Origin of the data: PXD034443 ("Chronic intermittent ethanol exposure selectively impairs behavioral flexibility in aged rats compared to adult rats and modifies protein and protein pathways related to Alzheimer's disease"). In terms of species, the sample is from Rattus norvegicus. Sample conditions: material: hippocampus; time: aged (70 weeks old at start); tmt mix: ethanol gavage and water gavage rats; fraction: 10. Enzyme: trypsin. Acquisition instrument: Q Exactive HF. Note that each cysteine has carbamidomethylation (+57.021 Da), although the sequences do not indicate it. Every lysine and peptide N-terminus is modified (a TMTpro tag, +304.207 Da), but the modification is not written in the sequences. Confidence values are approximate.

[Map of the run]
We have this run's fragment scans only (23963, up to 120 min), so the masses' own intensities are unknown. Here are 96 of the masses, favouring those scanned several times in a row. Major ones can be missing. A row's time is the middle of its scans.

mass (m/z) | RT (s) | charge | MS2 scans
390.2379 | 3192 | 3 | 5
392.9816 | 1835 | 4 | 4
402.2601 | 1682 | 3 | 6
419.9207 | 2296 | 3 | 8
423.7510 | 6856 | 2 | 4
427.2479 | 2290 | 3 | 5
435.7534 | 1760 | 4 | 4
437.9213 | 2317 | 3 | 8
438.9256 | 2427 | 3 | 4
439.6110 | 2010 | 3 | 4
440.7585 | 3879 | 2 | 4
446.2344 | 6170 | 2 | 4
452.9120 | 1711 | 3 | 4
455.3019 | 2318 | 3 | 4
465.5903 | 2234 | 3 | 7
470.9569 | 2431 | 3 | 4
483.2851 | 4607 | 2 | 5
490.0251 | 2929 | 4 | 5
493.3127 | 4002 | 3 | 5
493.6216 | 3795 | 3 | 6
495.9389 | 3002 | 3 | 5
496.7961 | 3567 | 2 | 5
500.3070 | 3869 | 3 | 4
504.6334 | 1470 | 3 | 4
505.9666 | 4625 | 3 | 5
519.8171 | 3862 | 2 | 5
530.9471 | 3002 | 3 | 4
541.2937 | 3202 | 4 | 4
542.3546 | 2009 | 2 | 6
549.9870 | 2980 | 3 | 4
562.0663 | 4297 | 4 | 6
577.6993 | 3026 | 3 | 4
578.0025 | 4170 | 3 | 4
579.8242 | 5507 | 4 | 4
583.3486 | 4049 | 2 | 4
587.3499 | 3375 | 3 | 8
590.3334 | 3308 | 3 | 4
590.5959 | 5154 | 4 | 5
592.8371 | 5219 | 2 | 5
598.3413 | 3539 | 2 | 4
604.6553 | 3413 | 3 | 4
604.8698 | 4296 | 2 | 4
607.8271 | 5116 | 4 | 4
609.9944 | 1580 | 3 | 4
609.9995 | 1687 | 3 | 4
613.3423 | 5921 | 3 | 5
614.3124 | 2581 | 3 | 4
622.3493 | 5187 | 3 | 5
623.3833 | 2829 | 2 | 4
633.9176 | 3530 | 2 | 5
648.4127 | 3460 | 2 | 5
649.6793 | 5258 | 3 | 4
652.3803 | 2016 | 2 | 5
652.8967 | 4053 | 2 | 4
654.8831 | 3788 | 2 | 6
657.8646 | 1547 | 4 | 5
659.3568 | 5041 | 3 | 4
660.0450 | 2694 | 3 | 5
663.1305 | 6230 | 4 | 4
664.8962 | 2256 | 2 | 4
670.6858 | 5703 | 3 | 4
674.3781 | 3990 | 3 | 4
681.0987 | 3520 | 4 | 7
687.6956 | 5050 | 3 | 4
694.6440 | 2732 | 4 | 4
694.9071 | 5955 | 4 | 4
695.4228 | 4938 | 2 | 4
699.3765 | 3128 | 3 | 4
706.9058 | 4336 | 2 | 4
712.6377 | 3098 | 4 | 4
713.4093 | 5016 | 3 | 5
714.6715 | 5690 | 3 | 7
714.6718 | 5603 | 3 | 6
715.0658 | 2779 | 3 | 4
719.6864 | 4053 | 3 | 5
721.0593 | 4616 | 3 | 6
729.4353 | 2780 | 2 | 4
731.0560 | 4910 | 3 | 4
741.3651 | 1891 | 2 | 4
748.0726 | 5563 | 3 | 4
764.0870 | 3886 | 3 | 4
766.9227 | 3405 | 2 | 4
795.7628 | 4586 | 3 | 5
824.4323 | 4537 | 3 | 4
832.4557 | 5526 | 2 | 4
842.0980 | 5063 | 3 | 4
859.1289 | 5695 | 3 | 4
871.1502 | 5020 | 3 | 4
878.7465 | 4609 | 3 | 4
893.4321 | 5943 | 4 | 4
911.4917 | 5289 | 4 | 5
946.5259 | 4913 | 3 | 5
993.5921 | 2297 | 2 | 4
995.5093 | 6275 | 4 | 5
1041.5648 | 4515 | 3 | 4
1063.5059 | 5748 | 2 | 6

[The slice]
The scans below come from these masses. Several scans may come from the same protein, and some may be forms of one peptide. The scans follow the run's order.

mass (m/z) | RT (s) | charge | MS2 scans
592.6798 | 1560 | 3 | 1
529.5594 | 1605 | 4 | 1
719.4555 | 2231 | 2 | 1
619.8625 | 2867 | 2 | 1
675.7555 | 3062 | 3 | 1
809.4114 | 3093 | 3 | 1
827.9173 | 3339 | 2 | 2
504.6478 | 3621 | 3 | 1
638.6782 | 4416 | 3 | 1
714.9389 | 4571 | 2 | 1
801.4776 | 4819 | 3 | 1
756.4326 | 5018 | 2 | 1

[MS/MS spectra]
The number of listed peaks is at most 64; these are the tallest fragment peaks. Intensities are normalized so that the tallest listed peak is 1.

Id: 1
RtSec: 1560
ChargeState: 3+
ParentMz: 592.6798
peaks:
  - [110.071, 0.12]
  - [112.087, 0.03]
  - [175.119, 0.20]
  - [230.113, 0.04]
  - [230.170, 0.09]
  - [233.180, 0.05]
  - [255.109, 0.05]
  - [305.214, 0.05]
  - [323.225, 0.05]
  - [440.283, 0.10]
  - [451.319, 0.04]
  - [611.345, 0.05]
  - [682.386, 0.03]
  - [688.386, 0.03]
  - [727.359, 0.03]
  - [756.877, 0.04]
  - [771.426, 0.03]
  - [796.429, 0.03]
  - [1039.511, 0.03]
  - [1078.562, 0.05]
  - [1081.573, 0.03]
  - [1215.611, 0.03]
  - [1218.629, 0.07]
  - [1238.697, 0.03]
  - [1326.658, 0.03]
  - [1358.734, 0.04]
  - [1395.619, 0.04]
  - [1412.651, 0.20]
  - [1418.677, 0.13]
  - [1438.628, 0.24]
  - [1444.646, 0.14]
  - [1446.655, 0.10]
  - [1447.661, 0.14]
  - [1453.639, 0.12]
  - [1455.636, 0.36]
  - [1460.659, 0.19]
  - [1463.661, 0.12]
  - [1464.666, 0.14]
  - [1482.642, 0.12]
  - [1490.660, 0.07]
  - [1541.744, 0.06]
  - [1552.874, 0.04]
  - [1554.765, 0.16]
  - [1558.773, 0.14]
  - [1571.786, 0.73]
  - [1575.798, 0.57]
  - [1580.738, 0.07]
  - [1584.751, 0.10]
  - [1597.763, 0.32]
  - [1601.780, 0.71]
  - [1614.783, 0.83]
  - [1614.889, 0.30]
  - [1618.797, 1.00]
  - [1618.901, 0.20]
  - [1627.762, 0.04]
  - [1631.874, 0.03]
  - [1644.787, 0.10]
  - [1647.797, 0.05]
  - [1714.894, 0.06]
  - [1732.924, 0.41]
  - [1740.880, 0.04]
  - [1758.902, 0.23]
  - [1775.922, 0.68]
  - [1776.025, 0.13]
Assigned peaks: 451.319 is y1 +K, 611.345 is y2 +C, 682.386 is y3 +A, 796.429 is y4 +N, 1039.511 is y6 +NE, 1776.025 is precursor, 305.214 is tag ion
Likeliest peptide: KNENACK
How sure: very likely

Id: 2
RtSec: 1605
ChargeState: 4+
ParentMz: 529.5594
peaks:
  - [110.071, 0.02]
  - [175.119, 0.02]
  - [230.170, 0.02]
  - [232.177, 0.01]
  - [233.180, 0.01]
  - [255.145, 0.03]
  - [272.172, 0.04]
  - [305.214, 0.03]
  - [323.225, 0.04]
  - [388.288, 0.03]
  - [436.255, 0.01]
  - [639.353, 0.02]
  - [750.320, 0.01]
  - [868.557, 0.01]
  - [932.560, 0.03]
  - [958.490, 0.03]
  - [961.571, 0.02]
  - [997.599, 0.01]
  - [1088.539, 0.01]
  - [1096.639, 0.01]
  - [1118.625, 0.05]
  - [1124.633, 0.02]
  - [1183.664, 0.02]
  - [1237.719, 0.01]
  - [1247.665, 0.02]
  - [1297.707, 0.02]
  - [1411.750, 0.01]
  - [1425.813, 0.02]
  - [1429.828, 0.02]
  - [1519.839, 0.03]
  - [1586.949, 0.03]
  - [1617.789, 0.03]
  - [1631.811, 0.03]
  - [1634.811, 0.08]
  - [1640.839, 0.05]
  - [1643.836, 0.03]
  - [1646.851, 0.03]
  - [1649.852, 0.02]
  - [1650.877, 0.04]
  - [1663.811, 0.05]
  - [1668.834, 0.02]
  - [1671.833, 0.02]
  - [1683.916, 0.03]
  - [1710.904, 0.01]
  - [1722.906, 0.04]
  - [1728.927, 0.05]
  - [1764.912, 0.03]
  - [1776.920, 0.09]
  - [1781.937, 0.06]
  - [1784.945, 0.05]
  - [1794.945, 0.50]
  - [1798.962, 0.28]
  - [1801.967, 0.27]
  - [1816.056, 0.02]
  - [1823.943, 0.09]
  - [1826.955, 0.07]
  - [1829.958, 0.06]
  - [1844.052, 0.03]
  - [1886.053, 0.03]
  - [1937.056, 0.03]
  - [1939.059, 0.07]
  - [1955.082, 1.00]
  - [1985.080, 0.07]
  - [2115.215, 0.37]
Assigned peaks: 175.119 is y1 +R, 272.172 is y2 +P, 932.560 is y5 +NNK, 1118.625 is y7 +GE, 1247.665 is y8 +E, 436.255 is b1 +M, 868.557 is b2 +K, 997.599 is b3 +E, 1183.664 is b5 +GE, 1297.707 is b6 +N, 1411.750 is b7 +N, 1844.052 is b8 +K, 255.145 is y2-NH3, 1816.056 is a8, 2115.215 is precursor, 305.214 is tag ion
Likeliest peptide: MKEGENNKPR
How sure: very likely

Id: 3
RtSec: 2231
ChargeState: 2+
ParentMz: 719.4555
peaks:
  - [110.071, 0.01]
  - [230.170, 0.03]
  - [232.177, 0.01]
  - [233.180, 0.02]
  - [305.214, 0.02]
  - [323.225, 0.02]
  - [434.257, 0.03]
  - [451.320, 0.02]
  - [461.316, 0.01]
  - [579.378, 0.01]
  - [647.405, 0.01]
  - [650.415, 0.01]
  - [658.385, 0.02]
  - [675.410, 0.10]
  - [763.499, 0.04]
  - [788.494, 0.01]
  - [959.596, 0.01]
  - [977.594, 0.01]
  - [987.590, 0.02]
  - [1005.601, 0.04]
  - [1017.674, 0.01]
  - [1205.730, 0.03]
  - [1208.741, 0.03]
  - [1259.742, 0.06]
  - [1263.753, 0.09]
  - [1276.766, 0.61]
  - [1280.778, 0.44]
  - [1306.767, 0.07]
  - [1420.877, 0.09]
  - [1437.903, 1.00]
Assigned peaks: 451.320 is y1 +K, 579.378 is y3 +GA, 650.415 is y4 +A, 763.499 is y5 +L, 977.594 is y7 +VD, 461.316 is b1 +R, 675.410 is b3 +VD, 788.494 is b4 +L, 987.590 is b7 +AGA, 658.385 is b3-NH3, 959.596 is a7, 1437.903 is precursor, 305.214 is tag ion
Likeliest peptide: RVDLAGAK
How sure: very likely

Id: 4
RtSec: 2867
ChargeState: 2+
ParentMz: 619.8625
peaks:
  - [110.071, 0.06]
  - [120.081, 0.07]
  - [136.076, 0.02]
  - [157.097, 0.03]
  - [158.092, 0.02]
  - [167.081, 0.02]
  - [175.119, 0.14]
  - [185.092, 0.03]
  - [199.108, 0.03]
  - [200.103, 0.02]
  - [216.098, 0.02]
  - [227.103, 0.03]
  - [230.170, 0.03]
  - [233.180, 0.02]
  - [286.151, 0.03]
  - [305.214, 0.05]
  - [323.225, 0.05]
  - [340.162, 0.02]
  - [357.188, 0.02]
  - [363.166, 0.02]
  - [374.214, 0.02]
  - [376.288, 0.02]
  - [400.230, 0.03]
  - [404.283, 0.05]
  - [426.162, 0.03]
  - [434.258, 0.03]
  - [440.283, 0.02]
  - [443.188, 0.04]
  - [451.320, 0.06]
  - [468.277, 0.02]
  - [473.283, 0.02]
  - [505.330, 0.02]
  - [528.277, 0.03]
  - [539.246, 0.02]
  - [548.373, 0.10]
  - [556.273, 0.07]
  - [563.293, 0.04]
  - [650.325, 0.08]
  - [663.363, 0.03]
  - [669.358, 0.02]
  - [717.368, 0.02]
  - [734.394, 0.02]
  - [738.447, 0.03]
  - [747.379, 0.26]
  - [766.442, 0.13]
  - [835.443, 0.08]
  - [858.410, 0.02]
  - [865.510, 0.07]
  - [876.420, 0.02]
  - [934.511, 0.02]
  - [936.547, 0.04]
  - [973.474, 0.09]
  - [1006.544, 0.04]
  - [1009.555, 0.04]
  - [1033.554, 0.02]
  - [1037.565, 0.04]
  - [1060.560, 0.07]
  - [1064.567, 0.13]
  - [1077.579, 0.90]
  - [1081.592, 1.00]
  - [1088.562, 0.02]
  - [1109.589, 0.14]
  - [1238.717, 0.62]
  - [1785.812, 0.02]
Assigned peaks: 175.119 is y1 +R, 374.214 is y3 +AQ, 473.283 is y4 +V, 734.394 is y6 +NF, 835.443 is y7 +T, 404.283 is b1 +V, 505.330 is b2 +T, 766.442 is b4 +NF, 865.510 is b5 +V, 936.547 is b6 +A, 158.092 is y1-NH3, 286.151 is y2-NH3, 357.188 is y3-NH3, 717.368 is y6-NH3, 376.288 is a1, 738.447 is a4, 1238.717 is precursor, 120.081 is F immonium, 305.214 is tag ion
Likeliest peptide: VTNFVAQR
How sure: very likely

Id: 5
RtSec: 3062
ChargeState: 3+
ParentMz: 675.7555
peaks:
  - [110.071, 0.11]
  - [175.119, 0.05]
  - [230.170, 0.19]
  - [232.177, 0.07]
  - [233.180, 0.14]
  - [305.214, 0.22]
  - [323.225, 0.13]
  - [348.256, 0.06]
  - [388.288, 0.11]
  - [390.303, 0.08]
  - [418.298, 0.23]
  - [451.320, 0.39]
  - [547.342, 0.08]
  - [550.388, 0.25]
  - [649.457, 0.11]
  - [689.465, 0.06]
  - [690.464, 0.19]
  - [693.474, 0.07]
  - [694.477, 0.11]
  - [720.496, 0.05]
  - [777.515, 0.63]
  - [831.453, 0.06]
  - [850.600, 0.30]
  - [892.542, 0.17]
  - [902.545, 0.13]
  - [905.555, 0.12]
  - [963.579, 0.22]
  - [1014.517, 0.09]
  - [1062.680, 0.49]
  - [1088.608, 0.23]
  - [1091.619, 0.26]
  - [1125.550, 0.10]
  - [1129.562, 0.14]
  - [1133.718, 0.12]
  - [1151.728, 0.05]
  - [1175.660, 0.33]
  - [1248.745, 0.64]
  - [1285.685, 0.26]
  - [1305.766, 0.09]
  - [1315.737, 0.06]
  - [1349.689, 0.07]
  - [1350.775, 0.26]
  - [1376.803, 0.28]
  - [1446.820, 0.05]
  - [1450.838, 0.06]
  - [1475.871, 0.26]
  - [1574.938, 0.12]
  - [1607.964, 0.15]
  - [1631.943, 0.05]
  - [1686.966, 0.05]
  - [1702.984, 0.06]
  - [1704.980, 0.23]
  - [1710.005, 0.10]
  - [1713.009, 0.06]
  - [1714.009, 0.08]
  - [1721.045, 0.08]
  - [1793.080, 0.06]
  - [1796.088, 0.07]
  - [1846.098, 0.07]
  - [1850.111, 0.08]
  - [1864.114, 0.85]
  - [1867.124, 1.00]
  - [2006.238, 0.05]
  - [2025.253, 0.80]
Assigned peaks: 451.320 is y1 +K, 550.388 is y2 +V, 649.457 is y3 +V, 720.496 is y4 +A, 777.515 is y5 +G, 892.542 is y6 +N(+0.98), 963.579 is y7 +A, 1175.660 is y9 +PD, 1607.964 is y10 +K, 418.298 is b1 +I, 850.600 is b2 +K, 1062.680 is b4 +PD, 1133.718 is b5 +A, 1248.745 is b6 +N(+0.98), 1305.766 is b7 +G, 1376.803 is b8 +A, 1475.871 is b9 +V, 1574.938 is b10 +V, 390.303 is a1, 2025.253 is precursor, 305.214 is tag ion
Likeliest peptide: IKPDAN(+0.98)GAVVK
How sure: near certain

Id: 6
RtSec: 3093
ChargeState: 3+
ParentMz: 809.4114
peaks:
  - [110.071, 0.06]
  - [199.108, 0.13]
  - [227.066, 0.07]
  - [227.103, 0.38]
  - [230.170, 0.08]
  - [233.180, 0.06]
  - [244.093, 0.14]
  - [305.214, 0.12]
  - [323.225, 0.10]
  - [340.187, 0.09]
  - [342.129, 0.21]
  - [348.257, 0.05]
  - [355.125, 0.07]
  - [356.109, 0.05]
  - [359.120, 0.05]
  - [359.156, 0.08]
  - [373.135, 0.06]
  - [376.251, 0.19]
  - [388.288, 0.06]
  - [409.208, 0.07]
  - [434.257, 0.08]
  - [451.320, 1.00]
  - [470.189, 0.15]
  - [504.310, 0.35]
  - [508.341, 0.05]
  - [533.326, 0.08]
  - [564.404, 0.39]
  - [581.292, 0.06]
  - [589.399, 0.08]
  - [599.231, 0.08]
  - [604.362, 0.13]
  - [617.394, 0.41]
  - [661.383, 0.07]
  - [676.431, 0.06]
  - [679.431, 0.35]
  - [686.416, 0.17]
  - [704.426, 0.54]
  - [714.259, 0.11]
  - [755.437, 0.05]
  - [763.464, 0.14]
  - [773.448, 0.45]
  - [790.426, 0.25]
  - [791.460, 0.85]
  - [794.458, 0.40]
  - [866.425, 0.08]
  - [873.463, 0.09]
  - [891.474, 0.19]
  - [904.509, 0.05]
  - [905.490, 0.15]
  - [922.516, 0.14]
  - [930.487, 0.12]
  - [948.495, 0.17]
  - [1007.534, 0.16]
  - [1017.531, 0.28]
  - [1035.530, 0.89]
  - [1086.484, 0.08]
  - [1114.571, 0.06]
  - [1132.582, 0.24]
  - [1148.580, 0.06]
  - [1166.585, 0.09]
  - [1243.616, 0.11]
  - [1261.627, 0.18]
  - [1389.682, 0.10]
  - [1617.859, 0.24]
Assigned peaks: 451.320 is y1 +K, 564.404 is y2 +I, 679.431 is y3 +D, 794.458 is y4 +D, 922.516 is y5 +Q, 1166.585 is y7 +ED, 376.251 is b1 +A, 504.310 is b2 +Q, 617.394 is b3 +L, 704.426 is b4 +S, 791.460 is b5 +S, 1132.582 is b8 +PED, 1389.682 is b10 +QE, 904.509 is y5-H2O, 905.490 is y5-NH3, 1148.580 is y7-H2O, 686.416 is b4-H2O, 773.448 is b5-H2O, 1114.571 is b8-H2O, 1243.616 is b9-NH3, 348.257 is a1, 589.399 is a3, 676.431 is a4, 763.464 is a5, 199.108 is int(PE-CO), 227.103 is int(PE), 244.093 is int(DQ), 342.129 is int(PED), 355.125 is int(EDQ-H2O), 359.120 is int(DQD), 373.135 is int(EDQ), 470.189 is int(PEDQ), 599.231 is int(PEDQE), 714.259 is int(PEDQED), 305.214 is tag ion
Likeliest peptide: AQLSSPEDQEDQDDIK
How sure: near certain

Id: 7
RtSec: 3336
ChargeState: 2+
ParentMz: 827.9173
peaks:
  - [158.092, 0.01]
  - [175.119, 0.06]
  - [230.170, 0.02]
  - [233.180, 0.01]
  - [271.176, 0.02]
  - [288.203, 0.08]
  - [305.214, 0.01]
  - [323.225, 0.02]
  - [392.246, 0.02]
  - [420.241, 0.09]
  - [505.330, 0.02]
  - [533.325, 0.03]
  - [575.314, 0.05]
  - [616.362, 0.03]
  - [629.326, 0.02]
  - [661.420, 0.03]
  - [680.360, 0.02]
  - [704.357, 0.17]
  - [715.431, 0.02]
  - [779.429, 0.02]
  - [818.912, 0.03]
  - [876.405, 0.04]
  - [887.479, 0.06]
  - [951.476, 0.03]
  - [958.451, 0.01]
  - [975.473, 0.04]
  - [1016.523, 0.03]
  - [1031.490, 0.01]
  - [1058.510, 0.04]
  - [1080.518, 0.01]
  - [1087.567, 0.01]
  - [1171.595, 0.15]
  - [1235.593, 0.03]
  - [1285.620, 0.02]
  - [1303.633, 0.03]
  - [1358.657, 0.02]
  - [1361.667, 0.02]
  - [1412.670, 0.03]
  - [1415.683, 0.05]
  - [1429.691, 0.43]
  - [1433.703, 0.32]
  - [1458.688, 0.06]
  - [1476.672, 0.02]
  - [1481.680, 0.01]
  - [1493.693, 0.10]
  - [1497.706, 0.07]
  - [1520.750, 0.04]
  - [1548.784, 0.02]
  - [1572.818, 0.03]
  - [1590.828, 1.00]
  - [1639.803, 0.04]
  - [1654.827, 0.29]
Assigned peaks: 175.119 is y1 +R, 288.203 is y2 +L, 575.314 is y5 +ASE, 704.357 is y6 +E, 876.405 is y8 +GD, 975.473 is y9 +V, 1235.593 is y11 +LM(+15.99), 420.241 is b1 +D, 533.325 is b2 +L, 680.360 is b3 +M(+15.99), 779.429 is b4 +V, 951.476 is b6 +GD, 1080.518 is b7 +E, 158.092 is y1-NH3, 271.176 is y2-NH3, 958.451 is y9-NH3, 1058.510 is y10-CH4SO, 1171.595 is y11-CH4SO, 616.362 is b3-CH4SO, 715.431 is b4-CH4SO, 887.479 is b6-CH4SO, 1016.523 is b7-CH4SO, 1303.633 is b10-CH4SO, 392.246 is a1, 505.330 is a2, 818.912 is precursor-H2O++, 1654.827 is precursor, 305.214 is tag ion
Likeliest peptide: DLM(+15.99)VGDEASELR
How sure: near certain

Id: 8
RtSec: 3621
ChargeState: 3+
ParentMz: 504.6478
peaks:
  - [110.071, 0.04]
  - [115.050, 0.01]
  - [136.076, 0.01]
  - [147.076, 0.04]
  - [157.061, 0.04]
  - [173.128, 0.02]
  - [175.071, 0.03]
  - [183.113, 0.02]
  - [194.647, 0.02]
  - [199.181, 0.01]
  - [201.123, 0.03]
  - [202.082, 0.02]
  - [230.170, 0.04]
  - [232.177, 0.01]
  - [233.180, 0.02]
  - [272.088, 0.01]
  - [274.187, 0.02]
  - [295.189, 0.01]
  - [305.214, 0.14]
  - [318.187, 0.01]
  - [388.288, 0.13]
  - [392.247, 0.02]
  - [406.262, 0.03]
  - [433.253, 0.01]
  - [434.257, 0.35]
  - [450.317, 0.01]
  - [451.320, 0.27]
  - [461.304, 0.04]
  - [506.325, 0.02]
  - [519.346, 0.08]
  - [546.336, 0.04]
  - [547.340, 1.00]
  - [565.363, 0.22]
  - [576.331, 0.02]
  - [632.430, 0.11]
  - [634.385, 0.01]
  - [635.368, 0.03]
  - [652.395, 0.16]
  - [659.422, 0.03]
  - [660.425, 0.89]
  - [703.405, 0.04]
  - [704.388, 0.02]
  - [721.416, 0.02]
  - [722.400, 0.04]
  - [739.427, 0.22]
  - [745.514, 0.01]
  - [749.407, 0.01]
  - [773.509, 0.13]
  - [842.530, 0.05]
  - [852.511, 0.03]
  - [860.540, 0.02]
Assigned peaks: 451.320 is y1 +K, 565.363 is y2 +N, 652.395 is y3 +S, 739.427 is y4 +S, 852.511 is y5 +L, 434.257 is b1 +E, 547.340 is b2 +L, 660.425 is b3 +I, 773.509 is b4 +L, 860.540 is b5 +S, 634.385 is y3-H2O, 635.368 is y3-NH3, 318.187 is y3-NH3++, 721.416 is y4-H2O, 722.400 is y4-NH3, 842.530 is b5-H2O, 406.262 is a1, 519.346 is a2, 632.430 is a3, 745.514 is a4, 147.076 is int(SS-CO), 157.061 is int(SS-H2O), 173.128 is int(LS-CO), 175.071 is int(SS), 183.113 is int(LS-H2O), 201.123 is int(LS), 202.082 is int(SN), 305.214 is tag ion
Likeliest peptide: ELILSSNK
How sure: near certain

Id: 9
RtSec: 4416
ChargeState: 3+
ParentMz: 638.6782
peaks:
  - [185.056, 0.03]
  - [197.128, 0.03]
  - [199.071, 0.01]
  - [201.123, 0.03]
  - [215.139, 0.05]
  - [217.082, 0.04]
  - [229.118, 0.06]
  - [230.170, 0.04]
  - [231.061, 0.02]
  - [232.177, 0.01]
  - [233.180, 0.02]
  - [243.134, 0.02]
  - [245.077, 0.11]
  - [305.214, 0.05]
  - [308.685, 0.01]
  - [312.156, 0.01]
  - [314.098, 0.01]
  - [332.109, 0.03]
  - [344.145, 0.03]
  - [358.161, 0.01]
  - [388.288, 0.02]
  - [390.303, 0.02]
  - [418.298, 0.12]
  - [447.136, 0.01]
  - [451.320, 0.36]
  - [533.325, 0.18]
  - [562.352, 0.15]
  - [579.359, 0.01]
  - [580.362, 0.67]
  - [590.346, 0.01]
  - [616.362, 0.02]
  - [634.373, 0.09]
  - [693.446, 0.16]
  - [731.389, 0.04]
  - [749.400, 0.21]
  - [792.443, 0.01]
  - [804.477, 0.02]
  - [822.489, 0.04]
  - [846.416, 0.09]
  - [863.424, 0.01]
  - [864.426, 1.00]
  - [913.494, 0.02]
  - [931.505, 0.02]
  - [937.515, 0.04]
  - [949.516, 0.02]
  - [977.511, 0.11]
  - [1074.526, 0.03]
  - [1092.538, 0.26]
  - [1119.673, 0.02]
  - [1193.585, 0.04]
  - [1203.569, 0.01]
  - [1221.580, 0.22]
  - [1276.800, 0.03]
Assigned peaks: 451.320 is y1 +K, 580.362 is y2 +E, 693.446 is y3 +I, 822.489 is y4 +E, 937.515 is y5 +D, 418.298 is b1 +L, 533.325 is b2 +D, 634.373 is b3 +T, 749.400 is b4 +D, 864.426 is b5 +D, 977.511 is b6 +L, 1092.538 is b7 +D, 1221.580 is b8 +E, 562.352 is y2-H2O, 804.477 is y4-H2O, 616.362 is b3-H2O, 731.389 is b4-H2O, 846.416 is b5-H2O, 1074.526 is b7-H2O, 1203.569 is b8-H2O, 390.303 is a1, 949.516 is a6, 1193.585 is a8, 199.071 is int(DT-H2O), 201.123 is int(DL-CO), 215.139 is int(EI-CO), 217.082 is int(DT), 229.118 is int(DL), 231.061 is int(DD), 243.134 is int(EI), 245.077 is int(DE), 314.098 is int(DTD-H2O), 332.109 is int(DTD), 344.145 is int(DDL), 358.161 is int(LDE), 447.136 is int(DTDD), 305.214 is tag ion
Likeliest peptide: LDTDDLDEIEK
How sure: near certain

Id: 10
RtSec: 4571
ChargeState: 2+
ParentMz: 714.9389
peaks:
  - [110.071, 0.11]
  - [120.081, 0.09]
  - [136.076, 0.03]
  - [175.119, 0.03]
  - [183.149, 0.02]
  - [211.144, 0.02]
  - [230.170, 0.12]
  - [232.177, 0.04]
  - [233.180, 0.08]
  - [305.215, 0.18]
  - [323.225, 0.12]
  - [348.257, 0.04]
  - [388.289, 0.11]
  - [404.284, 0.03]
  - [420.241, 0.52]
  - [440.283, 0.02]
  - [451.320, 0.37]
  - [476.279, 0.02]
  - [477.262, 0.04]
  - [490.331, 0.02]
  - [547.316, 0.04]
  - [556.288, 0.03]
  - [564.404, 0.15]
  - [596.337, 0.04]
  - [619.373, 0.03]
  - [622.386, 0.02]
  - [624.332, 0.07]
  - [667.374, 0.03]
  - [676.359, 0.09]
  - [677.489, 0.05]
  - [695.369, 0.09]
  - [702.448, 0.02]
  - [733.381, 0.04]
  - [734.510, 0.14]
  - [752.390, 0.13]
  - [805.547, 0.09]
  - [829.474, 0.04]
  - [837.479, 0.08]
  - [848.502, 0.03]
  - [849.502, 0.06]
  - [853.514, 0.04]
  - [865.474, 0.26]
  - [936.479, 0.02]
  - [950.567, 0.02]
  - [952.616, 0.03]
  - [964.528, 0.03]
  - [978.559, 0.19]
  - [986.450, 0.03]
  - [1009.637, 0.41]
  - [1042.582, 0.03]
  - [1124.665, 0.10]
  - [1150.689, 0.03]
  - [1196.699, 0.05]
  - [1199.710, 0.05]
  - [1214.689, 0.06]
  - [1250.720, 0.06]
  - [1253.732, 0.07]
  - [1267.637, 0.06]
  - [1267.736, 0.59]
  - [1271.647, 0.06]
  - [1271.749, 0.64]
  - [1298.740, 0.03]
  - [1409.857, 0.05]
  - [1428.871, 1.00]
Assigned peaks: 451.320 is y1 +K, 564.404 is y2 +I, 677.489 is y3 +L, 734.510 is y4 +G, 805.547 is y5 +A, 952.616 is y6 +F, 1009.637 is y7 +G, 420.241 is b1 +N(+0.98), 477.262 is b2 +G, 624.332 is b3 +F, 695.369 is b4 +A, 752.390 is b5 +G, 865.474 is b6 +L, 978.559 is b7 +I, 596.337 is a3, 667.374 is a4, 837.479 is a6, 950.567 is a7, 1428.871 is precursor, 120.081 is F immonium, 305.215 is tag ion
Likeliest peptide: N(+0.98)GFAGLIK
How sure: near certain

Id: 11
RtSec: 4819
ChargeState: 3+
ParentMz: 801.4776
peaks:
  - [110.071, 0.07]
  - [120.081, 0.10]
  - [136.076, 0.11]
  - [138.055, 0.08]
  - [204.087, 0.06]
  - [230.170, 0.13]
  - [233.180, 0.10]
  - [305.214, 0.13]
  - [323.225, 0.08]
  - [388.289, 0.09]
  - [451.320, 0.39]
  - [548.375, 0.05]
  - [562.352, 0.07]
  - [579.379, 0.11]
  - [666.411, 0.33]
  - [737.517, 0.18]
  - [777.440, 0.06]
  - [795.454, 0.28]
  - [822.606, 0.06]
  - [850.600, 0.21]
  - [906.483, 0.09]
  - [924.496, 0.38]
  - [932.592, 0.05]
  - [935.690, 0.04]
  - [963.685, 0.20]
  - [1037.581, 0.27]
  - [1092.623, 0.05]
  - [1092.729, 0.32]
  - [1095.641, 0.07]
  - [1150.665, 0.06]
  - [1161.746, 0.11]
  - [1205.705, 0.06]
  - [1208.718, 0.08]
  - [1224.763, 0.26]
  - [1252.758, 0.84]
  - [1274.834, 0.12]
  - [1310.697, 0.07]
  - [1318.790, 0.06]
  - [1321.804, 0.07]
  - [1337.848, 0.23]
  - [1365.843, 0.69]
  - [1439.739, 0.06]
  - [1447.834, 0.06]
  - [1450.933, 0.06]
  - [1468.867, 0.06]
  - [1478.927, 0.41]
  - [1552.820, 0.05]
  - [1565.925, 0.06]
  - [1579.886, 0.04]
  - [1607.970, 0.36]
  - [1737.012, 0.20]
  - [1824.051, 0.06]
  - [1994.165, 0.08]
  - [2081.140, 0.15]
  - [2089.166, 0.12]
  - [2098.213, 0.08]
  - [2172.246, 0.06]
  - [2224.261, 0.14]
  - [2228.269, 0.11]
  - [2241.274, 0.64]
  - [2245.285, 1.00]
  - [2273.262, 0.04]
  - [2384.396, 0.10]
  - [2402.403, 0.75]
Assigned peaks: 451.320 is y1 +K, 579.379 is y2 +Q, 666.411 is y3 +S, 795.454 is y4 +E, 924.496 is y5 +E, 1037.581 is y6 +I, 1150.665 is y7 +I, 1310.697 is y8 +C, 1439.739 is y9 +E, 1552.820 is y10 +I, 737.517 is b1 +K, 850.600 is b2 +I, 963.685 is b3 +I, 1092.729 is b4 +E, 1252.758 is b5 +C, 1365.843 is b6 +I, 1478.927 is b7 +I, 1607.970 is b8 +E, 1737.012 is b9 +E, 1824.051 is b10 +S, 562.352 is y2-NH3, 777.440 is y4-H2O, 906.483 is y5-H2O, 822.606 is a2, 935.690 is a3, 1224.763 is a5, 1337.848 is a6, 1450.933 is a7, 2402.403 is precursor, 305.214 is tag ion
Likeliest peptide: KIIECIIEESQK
How sure: near certain

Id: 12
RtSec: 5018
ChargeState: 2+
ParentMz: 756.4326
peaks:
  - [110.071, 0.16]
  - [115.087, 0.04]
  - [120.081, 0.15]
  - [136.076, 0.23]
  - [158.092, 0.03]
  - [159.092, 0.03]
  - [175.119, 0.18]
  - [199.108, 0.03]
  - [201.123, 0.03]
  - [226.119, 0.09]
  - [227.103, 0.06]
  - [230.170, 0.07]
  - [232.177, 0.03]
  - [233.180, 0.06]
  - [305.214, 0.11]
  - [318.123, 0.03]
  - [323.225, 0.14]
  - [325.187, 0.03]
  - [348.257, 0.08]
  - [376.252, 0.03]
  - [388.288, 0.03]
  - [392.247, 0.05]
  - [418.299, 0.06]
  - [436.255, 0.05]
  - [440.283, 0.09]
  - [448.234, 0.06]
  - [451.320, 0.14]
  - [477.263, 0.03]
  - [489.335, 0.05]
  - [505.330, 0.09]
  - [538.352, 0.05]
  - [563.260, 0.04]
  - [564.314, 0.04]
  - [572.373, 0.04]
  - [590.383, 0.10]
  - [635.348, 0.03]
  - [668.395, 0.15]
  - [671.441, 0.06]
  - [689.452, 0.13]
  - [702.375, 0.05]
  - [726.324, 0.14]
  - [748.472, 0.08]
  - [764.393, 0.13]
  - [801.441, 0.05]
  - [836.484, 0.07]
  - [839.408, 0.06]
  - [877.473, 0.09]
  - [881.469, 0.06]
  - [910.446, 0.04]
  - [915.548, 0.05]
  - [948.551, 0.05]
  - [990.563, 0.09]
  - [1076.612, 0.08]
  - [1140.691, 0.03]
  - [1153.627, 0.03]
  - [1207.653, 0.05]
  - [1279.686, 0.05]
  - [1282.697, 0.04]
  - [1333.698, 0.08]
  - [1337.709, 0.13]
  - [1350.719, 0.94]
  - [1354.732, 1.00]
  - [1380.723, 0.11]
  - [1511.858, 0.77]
Assigned peaks: 175.119 is y1 +R, 748.472 is y6, 948.551 is y8 +AE, 1076.612 is y9 +Q, 436.255 is b1 +M, 564.314 is b2 +Q, 635.348 is b3 +A, 764.393 is b4 +E, 877.473 is b5 +L, 990.563 is b6 +L, 1153.627 is b7 +Y, 158.092 is y1-NH3, 1511.858 is precursor, 136.076 is Y immonium, 305.214 is tag ion
Likeliest peptide: MQAELLYALR
How sure: near certain

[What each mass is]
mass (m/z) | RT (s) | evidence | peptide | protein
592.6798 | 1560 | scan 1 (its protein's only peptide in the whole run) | KNENACK | Asph (rests on one peptide)
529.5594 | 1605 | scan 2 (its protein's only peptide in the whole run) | MKEGENNKPR | Cbx5 (rests on one peptide)
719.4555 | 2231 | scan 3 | RVDLAGAK | Septin9
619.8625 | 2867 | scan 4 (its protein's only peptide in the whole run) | VTNFVAQR | Tab1 (rests on one peptide)
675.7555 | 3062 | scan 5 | IKPDAN(+0.98)GAVVK | Ddx19b
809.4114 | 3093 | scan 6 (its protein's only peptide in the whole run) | AQLSSPEDQEDQDDIK | Smg6 (rests on one peptide)
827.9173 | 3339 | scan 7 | DLM(+15.99)VGDEASELR | Actr2
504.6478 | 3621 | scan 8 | ELILSSNK | Lrrtm2 (or a close relative)
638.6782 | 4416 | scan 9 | LDTDDLDEIEK | Ddx19b
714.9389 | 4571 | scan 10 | N(+0.98)GFAGLIK | Lrrtm2
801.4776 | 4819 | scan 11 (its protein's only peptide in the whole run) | KIIECIIEESQK | Wdr44 (rests on one peptide)
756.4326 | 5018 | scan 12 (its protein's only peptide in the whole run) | MQAELLYALR | Sesn1 (rests on one peptide)

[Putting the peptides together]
- Scans 5 and 9: 2 peptides of RNA helicase (Ddx19b, A0A8I6GAE6). These scans cover residues 43-53 and 479-489 of its 492 residues.
- Scans 8 and 10: 2 peptides of Leucine-rich repeat transmembrane neuronal protein 2 (Lrrtm2, D4A7P2). These scans cover residues 113-120 and 199-206 of its 515 residues. 1 of the peptides could also come from a close relative.